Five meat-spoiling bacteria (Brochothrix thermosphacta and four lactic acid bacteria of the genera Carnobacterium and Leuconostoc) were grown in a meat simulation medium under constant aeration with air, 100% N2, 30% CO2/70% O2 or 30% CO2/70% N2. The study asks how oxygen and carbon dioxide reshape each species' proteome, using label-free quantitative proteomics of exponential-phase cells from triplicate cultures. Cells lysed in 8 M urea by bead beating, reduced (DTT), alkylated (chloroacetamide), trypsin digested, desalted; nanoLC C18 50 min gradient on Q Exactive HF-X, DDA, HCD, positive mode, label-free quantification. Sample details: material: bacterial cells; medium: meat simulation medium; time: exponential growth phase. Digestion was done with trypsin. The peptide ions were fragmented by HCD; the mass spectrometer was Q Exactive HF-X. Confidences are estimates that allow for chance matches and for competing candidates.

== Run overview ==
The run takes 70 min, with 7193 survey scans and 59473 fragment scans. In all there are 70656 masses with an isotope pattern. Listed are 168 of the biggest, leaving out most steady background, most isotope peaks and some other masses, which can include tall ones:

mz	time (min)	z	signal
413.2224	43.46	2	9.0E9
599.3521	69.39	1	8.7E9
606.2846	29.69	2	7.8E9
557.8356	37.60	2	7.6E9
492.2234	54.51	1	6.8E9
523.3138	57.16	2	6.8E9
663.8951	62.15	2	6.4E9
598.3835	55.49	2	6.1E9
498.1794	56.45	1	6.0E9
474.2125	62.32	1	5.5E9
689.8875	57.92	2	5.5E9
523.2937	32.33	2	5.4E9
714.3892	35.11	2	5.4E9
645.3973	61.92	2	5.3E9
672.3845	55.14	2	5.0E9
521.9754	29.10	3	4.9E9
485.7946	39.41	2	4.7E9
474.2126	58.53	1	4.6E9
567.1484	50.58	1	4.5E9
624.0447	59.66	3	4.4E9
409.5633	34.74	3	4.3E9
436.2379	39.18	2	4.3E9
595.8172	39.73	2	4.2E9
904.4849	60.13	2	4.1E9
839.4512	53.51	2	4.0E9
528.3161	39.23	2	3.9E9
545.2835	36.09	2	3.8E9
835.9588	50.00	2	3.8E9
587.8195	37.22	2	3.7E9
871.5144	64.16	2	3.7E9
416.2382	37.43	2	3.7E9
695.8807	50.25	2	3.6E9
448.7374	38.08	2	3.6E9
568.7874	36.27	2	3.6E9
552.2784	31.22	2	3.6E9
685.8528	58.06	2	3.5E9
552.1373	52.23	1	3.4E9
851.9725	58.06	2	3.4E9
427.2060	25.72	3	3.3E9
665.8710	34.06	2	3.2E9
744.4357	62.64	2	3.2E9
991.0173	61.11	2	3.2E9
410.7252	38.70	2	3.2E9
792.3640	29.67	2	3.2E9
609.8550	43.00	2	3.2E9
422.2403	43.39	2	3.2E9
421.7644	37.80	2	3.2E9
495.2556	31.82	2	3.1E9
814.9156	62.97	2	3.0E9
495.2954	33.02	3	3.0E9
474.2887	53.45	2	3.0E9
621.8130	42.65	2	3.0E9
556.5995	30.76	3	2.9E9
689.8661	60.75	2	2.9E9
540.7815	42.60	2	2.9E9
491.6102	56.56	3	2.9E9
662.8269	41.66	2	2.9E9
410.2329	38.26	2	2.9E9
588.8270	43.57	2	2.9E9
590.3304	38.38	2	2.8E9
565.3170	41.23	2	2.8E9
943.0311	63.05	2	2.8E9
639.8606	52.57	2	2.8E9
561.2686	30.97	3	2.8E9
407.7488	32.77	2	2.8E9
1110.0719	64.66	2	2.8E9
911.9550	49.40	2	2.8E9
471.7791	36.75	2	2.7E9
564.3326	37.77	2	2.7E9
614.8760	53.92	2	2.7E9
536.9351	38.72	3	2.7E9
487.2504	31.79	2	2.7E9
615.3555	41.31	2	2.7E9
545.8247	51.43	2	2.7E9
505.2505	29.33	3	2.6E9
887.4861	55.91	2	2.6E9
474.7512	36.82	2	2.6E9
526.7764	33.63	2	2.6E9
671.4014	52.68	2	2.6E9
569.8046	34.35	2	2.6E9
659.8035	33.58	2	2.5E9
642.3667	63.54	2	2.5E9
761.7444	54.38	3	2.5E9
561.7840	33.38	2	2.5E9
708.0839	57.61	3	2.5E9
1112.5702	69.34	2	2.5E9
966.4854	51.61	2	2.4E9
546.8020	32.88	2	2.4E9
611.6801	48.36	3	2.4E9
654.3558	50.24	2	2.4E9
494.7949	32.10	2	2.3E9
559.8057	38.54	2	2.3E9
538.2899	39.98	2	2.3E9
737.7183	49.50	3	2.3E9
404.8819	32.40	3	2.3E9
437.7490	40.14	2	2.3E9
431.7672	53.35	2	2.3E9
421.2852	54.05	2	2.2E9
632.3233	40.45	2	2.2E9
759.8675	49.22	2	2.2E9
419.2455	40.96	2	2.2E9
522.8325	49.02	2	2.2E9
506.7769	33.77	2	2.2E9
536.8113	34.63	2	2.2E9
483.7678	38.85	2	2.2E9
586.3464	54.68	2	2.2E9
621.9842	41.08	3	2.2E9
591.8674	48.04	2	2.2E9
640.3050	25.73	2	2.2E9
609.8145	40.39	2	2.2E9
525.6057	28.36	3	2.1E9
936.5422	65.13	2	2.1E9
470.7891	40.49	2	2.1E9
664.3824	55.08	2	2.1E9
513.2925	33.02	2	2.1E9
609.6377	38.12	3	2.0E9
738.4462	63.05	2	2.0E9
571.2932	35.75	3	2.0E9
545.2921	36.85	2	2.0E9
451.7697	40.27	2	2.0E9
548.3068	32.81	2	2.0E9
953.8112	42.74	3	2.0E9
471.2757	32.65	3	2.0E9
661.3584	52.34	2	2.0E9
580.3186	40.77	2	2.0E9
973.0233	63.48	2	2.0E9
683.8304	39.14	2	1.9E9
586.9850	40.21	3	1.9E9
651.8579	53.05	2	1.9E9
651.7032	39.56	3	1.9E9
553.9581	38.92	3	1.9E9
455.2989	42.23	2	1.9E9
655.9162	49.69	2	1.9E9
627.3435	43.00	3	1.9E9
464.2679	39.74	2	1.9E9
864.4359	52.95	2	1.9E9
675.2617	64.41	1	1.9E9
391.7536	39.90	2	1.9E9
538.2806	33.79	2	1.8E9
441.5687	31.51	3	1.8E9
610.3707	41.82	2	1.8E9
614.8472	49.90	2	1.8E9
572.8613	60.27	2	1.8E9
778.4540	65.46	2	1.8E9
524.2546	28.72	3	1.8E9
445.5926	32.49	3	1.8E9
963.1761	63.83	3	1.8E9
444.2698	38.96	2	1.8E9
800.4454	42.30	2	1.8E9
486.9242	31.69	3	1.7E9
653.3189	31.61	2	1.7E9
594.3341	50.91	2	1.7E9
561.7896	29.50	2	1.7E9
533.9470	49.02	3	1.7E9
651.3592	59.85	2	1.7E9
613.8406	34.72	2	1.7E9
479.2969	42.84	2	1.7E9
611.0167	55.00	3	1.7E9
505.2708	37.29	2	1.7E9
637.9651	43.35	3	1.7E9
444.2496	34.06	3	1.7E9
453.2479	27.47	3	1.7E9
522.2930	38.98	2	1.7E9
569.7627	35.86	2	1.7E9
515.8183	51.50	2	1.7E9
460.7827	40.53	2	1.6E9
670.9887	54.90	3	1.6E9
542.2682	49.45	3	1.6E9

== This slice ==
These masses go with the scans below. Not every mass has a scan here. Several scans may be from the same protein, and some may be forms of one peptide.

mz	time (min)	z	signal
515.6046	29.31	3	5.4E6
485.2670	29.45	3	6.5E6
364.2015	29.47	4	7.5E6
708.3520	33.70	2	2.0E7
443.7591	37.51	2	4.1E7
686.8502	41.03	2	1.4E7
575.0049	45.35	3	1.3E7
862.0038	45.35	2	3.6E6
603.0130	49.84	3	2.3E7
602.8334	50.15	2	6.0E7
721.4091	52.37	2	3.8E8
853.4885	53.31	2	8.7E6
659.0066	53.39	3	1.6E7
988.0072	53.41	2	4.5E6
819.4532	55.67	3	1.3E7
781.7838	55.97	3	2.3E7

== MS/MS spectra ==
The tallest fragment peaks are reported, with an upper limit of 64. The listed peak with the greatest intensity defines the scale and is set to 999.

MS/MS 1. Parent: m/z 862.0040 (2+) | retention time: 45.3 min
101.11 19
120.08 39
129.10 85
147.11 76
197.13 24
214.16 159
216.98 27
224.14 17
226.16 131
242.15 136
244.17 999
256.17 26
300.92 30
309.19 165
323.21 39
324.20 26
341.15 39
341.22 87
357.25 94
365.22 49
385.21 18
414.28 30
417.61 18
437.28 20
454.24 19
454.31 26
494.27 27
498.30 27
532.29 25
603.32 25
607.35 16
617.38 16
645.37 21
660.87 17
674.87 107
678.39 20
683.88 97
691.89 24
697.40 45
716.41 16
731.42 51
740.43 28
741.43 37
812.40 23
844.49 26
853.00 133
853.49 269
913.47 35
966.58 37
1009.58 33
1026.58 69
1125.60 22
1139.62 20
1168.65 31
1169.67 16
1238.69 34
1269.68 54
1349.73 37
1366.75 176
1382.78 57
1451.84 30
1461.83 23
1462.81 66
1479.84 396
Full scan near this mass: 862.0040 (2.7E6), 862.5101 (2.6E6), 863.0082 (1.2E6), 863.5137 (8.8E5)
Annotation: y1+ (147.11); y2+ (244.17); y3+ (357.25); y6+ (697.40); y8+ (966.58); y10+ (1168.65); y12+ (1382.78); y12++ (691.89); y13++ (741.43); b2+ (242.15); b3+ (341.22); b4+ (454.31); b12+ (1366.75); b12++ (683.88); b13+ (1479.84); b13++ (740.43); y1-H2O+ (129.10); y2-H2O+ (226.16); b2-H2O+ (224.14); b3-H2O+ (323.21); b3-NH3+ (324.20); b4-NH3+ (437.28); b9-NH3+ (1009.58); b12-NH3+ (1349.73); b12-H2O++ (674.87); b13-H2O+ (1461.83); b13-NH3+ (1462.81); b13-H2O++ (731.42); a2+ (214.16); a13+ (1451.84); parent-H2O++ (853.00); parent-NH3++ (853.49); int PNE (341.15); int LPNE (454.24); imm. K (101.11)
Candidate peptides:
* QIVLTSDRLPNEIPK - 99%
Protein: Chromosomal replication initiator protein DnaA (dnaA, A0A2R8A461)

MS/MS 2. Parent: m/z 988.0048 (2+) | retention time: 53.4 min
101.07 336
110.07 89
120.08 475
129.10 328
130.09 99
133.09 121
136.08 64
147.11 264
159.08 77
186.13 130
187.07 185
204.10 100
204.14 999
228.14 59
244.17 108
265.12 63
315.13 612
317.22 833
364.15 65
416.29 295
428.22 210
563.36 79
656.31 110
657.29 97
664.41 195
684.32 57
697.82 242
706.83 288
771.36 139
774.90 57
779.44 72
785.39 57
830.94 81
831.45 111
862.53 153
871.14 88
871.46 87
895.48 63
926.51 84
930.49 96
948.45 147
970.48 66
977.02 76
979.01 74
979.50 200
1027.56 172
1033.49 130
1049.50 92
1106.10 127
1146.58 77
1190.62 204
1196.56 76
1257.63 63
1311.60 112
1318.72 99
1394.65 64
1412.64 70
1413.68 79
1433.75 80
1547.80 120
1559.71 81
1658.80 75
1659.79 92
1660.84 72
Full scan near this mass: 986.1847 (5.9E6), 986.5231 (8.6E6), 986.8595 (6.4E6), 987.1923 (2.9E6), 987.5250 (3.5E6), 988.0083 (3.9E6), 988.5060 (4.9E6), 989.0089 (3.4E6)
Annotation: y1+ (147.11); y2+ (204.14); y3+ (317.22); y4+ (416.29); y5+ (563.36); y6+ (664.41); y7+ (779.44); y8+ (926.51); y9+ (1027.56); y10+ (1190.62); y11+ (1318.72); y12+ (1433.75); y13+ (1547.80); y14++ (830.94); y16++ (930.49); b2+ (187.07); b3+ (315.13); b4+ (428.22); b6+ (657.29); b7+ (785.39); b8+ (948.45); b9+ (1049.50); b10+ (1196.56); b11+ (1311.60); b11++ (656.31); b12++ (706.83); b13+ (1559.71); b14+ (1658.80); y1-H2O+ (129.10); y1-NH3+ (130.09); y2-H2O+ (186.13); b12-H2O+ (1394.65); b12-H2O++ (697.82); b13-H2O++ (771.36); a2+ (159.08); parent-H2O++ (979.01); parent-NH3++ (979.50); int LN (228.14); int YT (265.12); int TFD (364.15); imm. Q (101.07); imm. F (120.08); imm. Y (136.08); y14++ 13C (831.45)
Candidate peptides:
* DAQLNDKYTFDTFVIGK - 99%
Protein: Chromosomal replication initiator protein DnaA (dnaA, A0A2R8A461)

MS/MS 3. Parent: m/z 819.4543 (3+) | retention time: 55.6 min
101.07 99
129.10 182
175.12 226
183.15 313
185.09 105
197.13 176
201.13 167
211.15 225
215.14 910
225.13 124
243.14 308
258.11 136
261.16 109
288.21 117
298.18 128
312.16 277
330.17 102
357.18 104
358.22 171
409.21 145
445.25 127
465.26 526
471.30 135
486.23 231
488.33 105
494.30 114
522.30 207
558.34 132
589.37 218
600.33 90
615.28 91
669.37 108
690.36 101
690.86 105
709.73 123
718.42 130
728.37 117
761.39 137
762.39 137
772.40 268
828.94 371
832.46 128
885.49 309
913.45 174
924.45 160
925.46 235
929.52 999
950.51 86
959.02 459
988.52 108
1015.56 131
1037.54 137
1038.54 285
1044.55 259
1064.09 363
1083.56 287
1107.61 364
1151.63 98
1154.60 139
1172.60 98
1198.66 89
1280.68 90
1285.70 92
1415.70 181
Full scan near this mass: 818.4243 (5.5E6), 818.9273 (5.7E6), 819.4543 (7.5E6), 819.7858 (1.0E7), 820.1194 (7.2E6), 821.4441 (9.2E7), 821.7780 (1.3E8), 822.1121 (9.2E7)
Annotation: y1+ (175.12); y2+ (288.21); y4+ (488.33); y5+ (589.37); y6+ (718.42); y7+ (832.46); y8+ (929.52); y8++ (465.26); y9+ (1044.55); y10+ (1172.60); y12+ (1415.70); y13++ (772.40); y14++ (828.94); y15++ (885.49); y16++ (959.02); y17++ (1015.56); y18++ (1064.09); y18+++ (709.73); y19++ (1107.61); b2+ (243.14); b3+ (330.17); y4-NH3+ (471.30); y10-H2O+ (1154.60); y16-NH3++ (950.51); b2-H2O+ (225.13); b3-H2O+ (312.16); b4-H2O+ (409.21); b5-H2O+ (522.30); b6-H2O+ (669.37); a2+ (215.14); int PL-CO (183.15); int SP (185.09); int IS (201.13); int PL (211.15); int EQ (258.11); int LF (261.16); int ISP (298.18); int PLF (358.22); int SPLF (445.25); imm. Q (101.07)
Candidate peptides:
* EISPLFIIKNEQDPNETTVLR - 99%
Protein: Chromosomal replication initiator protein DnaA (dnaA, A0A2R8A461)

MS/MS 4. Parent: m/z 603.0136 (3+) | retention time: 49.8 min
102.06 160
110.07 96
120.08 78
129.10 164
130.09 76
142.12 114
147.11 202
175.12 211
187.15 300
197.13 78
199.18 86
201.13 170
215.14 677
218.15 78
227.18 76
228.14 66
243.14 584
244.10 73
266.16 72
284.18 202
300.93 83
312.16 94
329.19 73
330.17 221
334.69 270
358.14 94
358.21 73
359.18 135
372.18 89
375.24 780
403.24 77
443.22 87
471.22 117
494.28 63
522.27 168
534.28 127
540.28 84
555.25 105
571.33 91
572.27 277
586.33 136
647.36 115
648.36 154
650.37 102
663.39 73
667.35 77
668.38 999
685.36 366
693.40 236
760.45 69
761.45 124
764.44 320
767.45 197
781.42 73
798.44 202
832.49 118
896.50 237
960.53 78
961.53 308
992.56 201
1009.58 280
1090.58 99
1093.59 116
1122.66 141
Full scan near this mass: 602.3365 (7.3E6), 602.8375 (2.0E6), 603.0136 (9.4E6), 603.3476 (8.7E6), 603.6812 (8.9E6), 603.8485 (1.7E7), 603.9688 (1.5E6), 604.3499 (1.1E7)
Annotation: y1+ (147.11); y2+ (284.18); y5+ (571.33); y6+ (668.38); y6++ (334.69); y7+ (767.45); y8+ (896.50); y9+ (1009.58); y10+ (1122.66); b2+ (215.14); b3+ (330.17); b5+ (572.27); b6+ (685.36); b7+ (798.44); y1-H2O+ (129.10); y1-NH3+ (130.09); y2-H2O+ (266.16); y6-H2O+ (650.37); y9-NH3+ (992.56); b2-H2O+ (197.13); b3-H2O+ (312.16); b5-NH3+ (555.25); b6-H2O+ (667.35); b7-NH3+ (781.42); a2+ (187.15); int II-CO (199.18); int SL (201.13); int II (227.18); int NI (228.14); int IE (243.14); int DQ (244.10); int DQN (358.14); int DQNI (471.22); int PSSLH (522.27); imm. E (102.06); imm. H (110.07)
Candidate peptides:
* ITDQNIIIEVPSSLHK - 99%
Protein: Chromosomal replication initiator protein DnaA (dnaA, A0A2R8A461)

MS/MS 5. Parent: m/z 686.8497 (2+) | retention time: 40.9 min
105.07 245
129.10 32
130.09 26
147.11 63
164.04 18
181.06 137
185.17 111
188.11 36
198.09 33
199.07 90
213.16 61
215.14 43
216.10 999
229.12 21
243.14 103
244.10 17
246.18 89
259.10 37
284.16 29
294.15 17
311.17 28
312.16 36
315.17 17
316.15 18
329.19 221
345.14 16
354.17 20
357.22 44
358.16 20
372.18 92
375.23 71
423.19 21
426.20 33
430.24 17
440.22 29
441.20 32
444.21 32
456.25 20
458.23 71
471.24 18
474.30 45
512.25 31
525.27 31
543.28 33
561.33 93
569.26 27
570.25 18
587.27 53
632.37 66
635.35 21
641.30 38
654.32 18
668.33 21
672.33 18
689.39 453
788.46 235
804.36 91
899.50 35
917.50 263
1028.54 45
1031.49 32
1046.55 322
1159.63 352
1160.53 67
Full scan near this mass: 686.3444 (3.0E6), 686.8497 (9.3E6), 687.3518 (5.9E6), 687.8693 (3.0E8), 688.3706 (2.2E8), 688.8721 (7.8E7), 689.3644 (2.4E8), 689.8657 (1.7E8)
Annotation: y4+ (512.25); y5+ (641.30); y6+ (804.36); y8+ (1031.49); y9+ (1160.53); b2+ (213.16); b4+ (456.25); a2+ (185.17)
Candidate peptides:
* IVENIYEYSSR - 90%
Protein: Chromosomal replication initiator protein DnaA (dnaA, A0A2R8A461)

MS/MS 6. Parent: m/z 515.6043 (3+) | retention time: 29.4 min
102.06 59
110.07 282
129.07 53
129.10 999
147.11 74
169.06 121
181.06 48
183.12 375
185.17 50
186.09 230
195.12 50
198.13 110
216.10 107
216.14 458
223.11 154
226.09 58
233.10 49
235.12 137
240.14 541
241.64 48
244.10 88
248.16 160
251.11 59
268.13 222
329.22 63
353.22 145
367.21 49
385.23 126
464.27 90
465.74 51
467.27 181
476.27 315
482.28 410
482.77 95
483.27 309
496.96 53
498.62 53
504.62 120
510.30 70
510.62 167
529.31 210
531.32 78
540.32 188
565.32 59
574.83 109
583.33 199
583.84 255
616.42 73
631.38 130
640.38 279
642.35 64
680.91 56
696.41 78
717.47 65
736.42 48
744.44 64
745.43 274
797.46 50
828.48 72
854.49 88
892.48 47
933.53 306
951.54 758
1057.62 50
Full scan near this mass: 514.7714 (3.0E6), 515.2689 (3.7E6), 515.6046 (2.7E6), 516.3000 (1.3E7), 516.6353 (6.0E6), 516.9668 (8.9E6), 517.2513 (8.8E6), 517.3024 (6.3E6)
Annotation: y1+ (147.11); y5+ (616.42); y6+ (717.47); y9+ (1057.62); y9++ (529.31); b2+ (244.10); y1-H2O+ (129.10); y11-NH3++ (642.35); b2-H2O+ (226.09); a2+ (216.10); imm. E (102.06)
Candidate peptides:
* NEQDPNETTVLRK selected as M+1 - 85%
Protein: Chromosomal replication initiator protein DnaA (dnaA, A0A2R8A461)

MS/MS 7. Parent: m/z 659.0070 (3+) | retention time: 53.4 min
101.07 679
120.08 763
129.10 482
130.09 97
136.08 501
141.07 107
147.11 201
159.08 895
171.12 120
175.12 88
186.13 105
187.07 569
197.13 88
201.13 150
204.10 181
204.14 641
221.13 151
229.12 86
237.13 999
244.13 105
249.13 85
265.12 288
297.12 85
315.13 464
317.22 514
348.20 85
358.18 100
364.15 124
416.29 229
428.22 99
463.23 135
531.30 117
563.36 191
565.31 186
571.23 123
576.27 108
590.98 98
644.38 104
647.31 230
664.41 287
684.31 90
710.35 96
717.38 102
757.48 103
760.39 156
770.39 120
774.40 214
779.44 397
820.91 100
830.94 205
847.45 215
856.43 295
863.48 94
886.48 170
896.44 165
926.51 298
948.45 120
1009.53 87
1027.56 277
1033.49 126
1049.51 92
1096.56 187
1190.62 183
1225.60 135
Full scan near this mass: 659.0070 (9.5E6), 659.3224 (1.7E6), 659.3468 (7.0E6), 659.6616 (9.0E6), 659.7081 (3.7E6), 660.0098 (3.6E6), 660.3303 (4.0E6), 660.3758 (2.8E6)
Same neutral mass as scan 2, at another charge and at about the same time. The peaks in common include scan 2's y4+, y5+, y6+, y7+, y8+, y9+, y10+ and y14++.
Annotation: y1+ (147.11); y2+ (204.14); y3+ (317.22); y4+ (416.29); y5+ (563.36); y6+ (664.41); y7+ (779.44); y8+ (926.51); y9+ (1027.56); y10+ (1190.62); y12++ (717.38); y13++ (774.40); y14++ (830.94); b2+ (187.07); b3+ (315.13); b4+ (428.22); b8+ (948.45); b9+ (1049.51); y1-H2O+ (129.10); y1-NH3+ (130.09); y2-H2O+ (186.13); b3-H2O+ (297.12); a2+ (159.08); int IG (171.12); int TF-CO (221.13); int DK (244.13); int TF (249.13); int TFV (348.20); int NDK (358.18); int TFD (364.15); int DTFV (463.23); imm. Q (101.07); imm. F (120.08); imm. Y (136.08)
Candidate peptides:
* DAQLNDKYTFDTFVIGK - 99%
Protein: Chromosomal replication initiator protein DnaA (dnaA, A0A2R8A461)
Probably co-isolated: TYATSNLESLWDEYKR/3 at m/z 659.33, with y1+ (175.12); b2+ (265.12); y5+ (710.35); y6+ (896.44); y7+ (1009.53); y8+ (1096.56); y9+ (1225.60)

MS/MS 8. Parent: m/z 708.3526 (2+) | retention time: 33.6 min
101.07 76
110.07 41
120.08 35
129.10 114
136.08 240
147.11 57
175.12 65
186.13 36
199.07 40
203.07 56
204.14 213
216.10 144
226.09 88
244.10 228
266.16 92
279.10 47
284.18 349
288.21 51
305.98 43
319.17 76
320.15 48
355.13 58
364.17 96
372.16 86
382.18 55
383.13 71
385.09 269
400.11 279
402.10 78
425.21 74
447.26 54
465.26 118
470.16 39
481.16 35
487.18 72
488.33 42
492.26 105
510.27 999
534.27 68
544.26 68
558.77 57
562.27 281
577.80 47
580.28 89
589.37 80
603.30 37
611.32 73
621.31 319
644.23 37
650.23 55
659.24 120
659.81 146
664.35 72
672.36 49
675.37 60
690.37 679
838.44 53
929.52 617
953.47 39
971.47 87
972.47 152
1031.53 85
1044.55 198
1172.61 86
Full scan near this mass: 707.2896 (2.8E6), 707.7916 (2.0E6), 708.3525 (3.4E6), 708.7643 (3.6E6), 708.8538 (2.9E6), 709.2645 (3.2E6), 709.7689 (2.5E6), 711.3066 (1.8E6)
Against scan 3, the neutral mass is about 1040.65 Da lighter. The peaks in common include that scan's y1+, y2+, y4+, y5+, y8+, y8++, y9+ and y10+.
Annotation: y1+ (175.12); y2+ (288.21); y4+ (488.33); y5+ (589.37); y8+ (929.52); y8++ (465.26); y9+ (1044.55); y10+ (1172.61); b2+ (244.10); b3+ (372.16); b4+ (487.18); y10-H2O++ (577.80); b2-H2O+ (226.09); b3-NH3+ (355.13); b4-NH3+ (470.16); a2+ (216.10); imm. Q (101.07)
Candidate peptides:
* NEQDPNETTVLR - 99%
Protein: Chromosomal replication initiator protein DnaA (dnaA, A0A2R8A461)

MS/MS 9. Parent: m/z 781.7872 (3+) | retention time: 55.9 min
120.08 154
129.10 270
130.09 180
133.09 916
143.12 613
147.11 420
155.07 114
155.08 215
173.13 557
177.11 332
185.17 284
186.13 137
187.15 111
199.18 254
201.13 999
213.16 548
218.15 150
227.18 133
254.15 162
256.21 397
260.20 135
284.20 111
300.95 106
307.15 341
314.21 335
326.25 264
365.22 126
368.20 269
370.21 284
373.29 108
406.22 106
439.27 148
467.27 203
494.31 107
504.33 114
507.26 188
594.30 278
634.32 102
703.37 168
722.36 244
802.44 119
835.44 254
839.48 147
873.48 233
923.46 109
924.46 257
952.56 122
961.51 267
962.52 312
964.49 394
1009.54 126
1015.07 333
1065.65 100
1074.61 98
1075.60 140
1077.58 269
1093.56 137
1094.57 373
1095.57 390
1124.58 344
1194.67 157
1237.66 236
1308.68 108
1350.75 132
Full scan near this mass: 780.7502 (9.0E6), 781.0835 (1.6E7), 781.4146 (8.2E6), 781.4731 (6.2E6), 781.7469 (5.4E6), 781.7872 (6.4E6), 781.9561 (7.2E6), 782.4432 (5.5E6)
Annotation: y1+ (147.11); y2+ (307.15); y3+ (406.22); y4+ (507.26); y5+ (594.30); y6+ (722.36); y7+ (835.44); y8+ (964.49); y9+ (1077.58); y19++ (1015.07); b2+ (201.13); b3+ (314.21); b10+ (952.56); b11+ (1065.65); y1-H2O+ (129.10); y1-NH3+ (130.09); a2+ (173.13); int PSGK (370.21); int PSGKP (467.27)
Candidate peptides:
* SIIPSGKPATLSILEIQSTVC[Carbamidomethyl]K selected as M+1 - 99%
Protein: Chromosomal replication initiator protein DnaA (dnaA, A0A2R8A461)

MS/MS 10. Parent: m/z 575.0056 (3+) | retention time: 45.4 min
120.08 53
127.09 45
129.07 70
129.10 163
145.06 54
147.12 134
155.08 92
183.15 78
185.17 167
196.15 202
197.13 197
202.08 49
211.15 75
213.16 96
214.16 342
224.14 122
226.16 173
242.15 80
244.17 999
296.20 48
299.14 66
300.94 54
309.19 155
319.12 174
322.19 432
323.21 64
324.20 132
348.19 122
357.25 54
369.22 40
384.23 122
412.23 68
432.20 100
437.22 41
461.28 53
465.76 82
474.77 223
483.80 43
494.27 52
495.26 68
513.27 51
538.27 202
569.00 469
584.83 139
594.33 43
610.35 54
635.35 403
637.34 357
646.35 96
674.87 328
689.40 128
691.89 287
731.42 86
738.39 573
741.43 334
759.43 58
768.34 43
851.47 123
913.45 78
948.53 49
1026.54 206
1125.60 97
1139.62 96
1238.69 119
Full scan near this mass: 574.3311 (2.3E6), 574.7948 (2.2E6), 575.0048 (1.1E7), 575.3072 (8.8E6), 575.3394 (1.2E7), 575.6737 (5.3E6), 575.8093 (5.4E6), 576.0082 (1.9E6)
Same neutral mass as scan 1, in a different charge state and at about the same time. Recurring here: scan 1's b2+, y1+, y2+, y3+, y12++ and y13++.
Annotation: y1+ (147.12); y2+ (244.17); y3+ (357.25); y8++ (483.80); y10++ (584.83); y11++ (635.35); y12++ (691.89); y13++ (741.43); b2+ (242.15); y1-H2O+ (129.10); y2-H2O+ (226.16); b2-H2O+ (224.14); b3-H2O+ (323.21); b3-NH3+ (324.20); b11-H2O++ (610.35); b12-H2O++ (674.87); b13-H2O++ (731.42); a2+ (214.16); parent-H2O+++ (569.00); int LP-CO (183.15); int IV-CO (185.17); int LP (211.15); int IV (213.16)
Candidate peptides:
* QIVLTSDRLPNEIPK - 99%
Protein: Chromosomal replication initiator protein DnaA (dnaA, A0A2R8A461)
Probably co-isolated: SGGPLTVTDFR/2 at m/z 575.31, with b2+ (145.06); b3+ (202.08); b4+ (299.14); y2+ (322.19); b5+ (412.23); y3+ (437.22); b6+ (513.27); y4+ (538.27); y5+ (637.34); y6+ (738.39); y7+ (851.47); y8+ (948.53)

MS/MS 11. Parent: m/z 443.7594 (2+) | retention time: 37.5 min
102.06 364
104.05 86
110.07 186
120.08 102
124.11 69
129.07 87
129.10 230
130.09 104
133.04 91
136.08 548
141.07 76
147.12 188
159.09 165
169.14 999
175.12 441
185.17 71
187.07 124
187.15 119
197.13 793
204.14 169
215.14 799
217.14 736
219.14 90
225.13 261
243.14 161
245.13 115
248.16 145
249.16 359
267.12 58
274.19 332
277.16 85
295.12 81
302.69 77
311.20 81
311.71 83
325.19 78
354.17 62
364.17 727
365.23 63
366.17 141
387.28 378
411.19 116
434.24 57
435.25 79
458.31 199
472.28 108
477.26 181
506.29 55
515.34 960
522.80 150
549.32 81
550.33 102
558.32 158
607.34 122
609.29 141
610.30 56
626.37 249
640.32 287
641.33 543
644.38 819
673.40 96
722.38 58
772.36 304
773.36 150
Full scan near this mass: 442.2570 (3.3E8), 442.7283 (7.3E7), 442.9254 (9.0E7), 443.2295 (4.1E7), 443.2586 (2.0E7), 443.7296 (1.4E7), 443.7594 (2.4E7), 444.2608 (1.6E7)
Annotation: y1+ (175.12); y2+ (274.19); y3+ (387.28); y4+ (458.31); y5+ (515.34); y6+ (644.38); b2+ (243.14); y6-H2O+ (626.37); b2-H2O+ (225.13); b3-H2O+ (354.17); b4-H2O+ (411.19); a1+ (102.06); a2+ (215.14); parent-NH3++ (435.25)
Candidate peptides:
* ELEGALVR - 99%
Protein: Chromosomal replication initiator protein DnaA (dnaA, A0A2R8A461)

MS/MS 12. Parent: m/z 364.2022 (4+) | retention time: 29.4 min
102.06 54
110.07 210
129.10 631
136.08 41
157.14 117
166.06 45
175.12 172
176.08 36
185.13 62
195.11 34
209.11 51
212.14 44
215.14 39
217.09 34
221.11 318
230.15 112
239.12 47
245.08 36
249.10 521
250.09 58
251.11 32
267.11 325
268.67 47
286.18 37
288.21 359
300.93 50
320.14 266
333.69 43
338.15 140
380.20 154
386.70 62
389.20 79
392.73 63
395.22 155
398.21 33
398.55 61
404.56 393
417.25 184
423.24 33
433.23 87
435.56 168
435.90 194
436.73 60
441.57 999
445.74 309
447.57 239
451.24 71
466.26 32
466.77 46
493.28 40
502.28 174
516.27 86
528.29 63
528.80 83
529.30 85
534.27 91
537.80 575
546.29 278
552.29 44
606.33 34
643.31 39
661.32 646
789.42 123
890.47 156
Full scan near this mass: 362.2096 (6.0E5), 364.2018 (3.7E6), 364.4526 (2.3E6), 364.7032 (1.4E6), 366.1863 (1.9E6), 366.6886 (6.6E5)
Annotation: y1+ (175.12); y2+ (288.21); y3+ (417.25); y4+ (546.29); y5+ (661.32); y6+ (789.42); y6++ (395.22); y7+ (890.47); y7++ (445.74); y8++ (502.28); y9++ (537.80); y10++ (606.33); y10+++ (404.56); y11+++ (447.57); b3+ (380.20); b4+ (451.24); y4-H2O+ (528.29); y5-H2O+ (643.31); y6-NH3++ (386.70); y7-H2O++ (436.73); y8-H2O++ (493.28); y9-H2O++ (528.80); b4-H2O+ (433.23); a2+ (215.14); a4+ (423.24); int AL-CO (157.14); int AL (185.13); int HA (209.11); int TK-H2O (212.14); int DE-CO (217.09); int TK (230.15); int EH-CO (239.12); int DE (245.08); int EH-H2O (249.10); int EH (267.11); int ALT (286.18); int EHA-H2O (320.14); int EHA (338.15); imm. E (102.06); imm. H (110.07); y9-H2O++ 13C (529.30)
Candidate peptides:
* IEHALTKDEELR - 99%
Protein: Chromosomal replication initiator protein DnaA (dnaA, A0A2R8A461)

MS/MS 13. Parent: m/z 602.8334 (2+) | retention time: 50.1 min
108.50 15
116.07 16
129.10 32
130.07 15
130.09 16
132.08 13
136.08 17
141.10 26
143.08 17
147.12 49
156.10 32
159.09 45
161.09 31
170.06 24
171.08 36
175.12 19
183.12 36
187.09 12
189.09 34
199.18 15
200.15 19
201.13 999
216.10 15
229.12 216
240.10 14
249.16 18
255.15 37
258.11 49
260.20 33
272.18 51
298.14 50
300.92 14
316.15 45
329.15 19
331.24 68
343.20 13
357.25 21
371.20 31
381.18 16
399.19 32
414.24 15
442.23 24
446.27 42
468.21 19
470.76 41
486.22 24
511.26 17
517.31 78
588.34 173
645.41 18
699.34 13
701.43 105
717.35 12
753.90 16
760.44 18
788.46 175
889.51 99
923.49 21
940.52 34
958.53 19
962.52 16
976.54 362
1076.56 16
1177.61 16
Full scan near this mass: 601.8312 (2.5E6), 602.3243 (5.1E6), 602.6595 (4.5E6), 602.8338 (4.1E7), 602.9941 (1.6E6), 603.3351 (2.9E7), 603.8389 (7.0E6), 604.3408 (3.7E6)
Annotation: y1+ (147.12); y2+ (260.20); y3+ (331.24); y4+ (446.27); y5+ (517.31); y6+ (588.34); y7+ (701.43); y8+ (788.46); y9+ (889.51); y10+ (976.54); b2+ (229.12); b3+ (316.15); y1-H2O+ (129.10); y1-NH3+ (130.09); y10-H2O+ (958.53); b3-H2O+ (298.14); b4-H2O+ (399.19); b5-H2O+ (486.22); a2+ (201.13); int AA (143.08); int ST-CO (161.09); int ST-H2O (171.08); int ST (189.09); int AAD (258.11); int AADA (329.15); int SLAA (343.20); int LAAD (371.20)
Candidate peptides:
* DISTSLAADALK - 99%
Protein: Chromosomal replication initiator protein DnaA (dnaA, A0A2R8A461)

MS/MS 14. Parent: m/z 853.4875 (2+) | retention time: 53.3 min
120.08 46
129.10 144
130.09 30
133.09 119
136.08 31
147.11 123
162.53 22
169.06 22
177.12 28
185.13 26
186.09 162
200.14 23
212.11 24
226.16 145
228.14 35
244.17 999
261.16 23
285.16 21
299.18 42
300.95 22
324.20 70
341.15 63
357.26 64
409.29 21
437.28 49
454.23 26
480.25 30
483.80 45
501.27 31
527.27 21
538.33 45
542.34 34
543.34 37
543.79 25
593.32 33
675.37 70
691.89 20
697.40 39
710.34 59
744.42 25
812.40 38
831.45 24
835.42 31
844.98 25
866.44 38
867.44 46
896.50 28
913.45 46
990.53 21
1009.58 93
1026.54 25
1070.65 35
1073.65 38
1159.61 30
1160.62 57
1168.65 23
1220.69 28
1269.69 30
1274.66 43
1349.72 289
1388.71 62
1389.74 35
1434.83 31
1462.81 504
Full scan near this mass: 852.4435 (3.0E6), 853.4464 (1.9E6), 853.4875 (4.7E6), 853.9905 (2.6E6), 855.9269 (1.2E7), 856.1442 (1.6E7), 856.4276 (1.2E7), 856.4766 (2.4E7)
Against scan 1, the neutral mass is about 17.03 Da lighter. The peaks in common include that scan's y1+, y2+, y3+, y6+, y10+ and y12++. Shifted by that mass, divided by the ion's charge: scan 1's b3+ to 324.20, b4+ to 437.28, b12+ to 1349.72, b12++ to 675.37, b13+ to 1462.81.
Annotation: y1+ (147.11); y2+ (244.17); y3+ (357.26); y6+ (697.40); y8++ (483.80); y10+ (1168.65); y11+ (1269.69); y12++ (691.89); b3+ (324.20); b4+ (437.28); b5+ (538.33); b8+ (896.50); b9+ (1009.58); b11+ (1220.69); b12+ (1349.72); b12++ (675.37); b13+ (1462.81); y1-H2O+ (129.10); y1-NH3+ (130.09); y2-H2O+ (226.16); a4+ (409.29); parent-NH3++ (844.98); int PN (212.11); int PNE (341.15); int LPNE (454.23)
Candidate peptides:
* [Gln->pyro-Glu]-QIVLTSDRLPNEIPK - 99%
Protein: Chromosomal replication initiator protein DnaA (dnaA, A0A2R8A461)

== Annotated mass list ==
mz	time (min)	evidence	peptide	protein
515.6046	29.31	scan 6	NEQDPNETTVLRK selected as M+1	dnaA
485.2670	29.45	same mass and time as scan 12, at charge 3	IEHALTKDEELR	dnaA
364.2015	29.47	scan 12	IEHALTKDEELR	dnaA
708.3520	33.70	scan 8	NEQDPNETTVLR	dnaA
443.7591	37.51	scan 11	ELEGALVR	dnaA
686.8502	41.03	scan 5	IVENIYEYSSR	dnaA
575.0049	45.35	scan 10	QIVLTSDRLPNEIPK	dnaA
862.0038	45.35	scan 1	QIVLTSDRLPNEIPK	dnaA
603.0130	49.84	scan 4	ITDQNIIIEVPSSLHK	dnaA
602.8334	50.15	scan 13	DISTSLAADALK	dnaA
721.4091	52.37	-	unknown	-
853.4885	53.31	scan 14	[Gln->pyro-Glu]-QIVLTSDRLPNEIPK	dnaA
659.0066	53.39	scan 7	DAQLNDKYTFDTFVIGK	dnaA
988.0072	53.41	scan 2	DAQLNDKYTFDTFVIGK	dnaA
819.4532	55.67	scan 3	EISPLFIIKNEQDPNETTVLR	dnaA
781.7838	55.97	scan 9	SIIPSGKPATLSILEIQSTVC[Carbamidomethyl]K selected as M+1	dnaA

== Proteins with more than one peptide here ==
- Scans 1, 2, 3, 4, 5, 6, 7, 8, 9, 10, 11, 12, 13 and 14: 11 peptides of Chromosomal replication initiator protein DnaA (dnaA, A0A2R8A461). These scans cover residues 36-51, 62-94, 107-123, 241-255, 313-320, 331-364 and 423-434 of its 446 residues.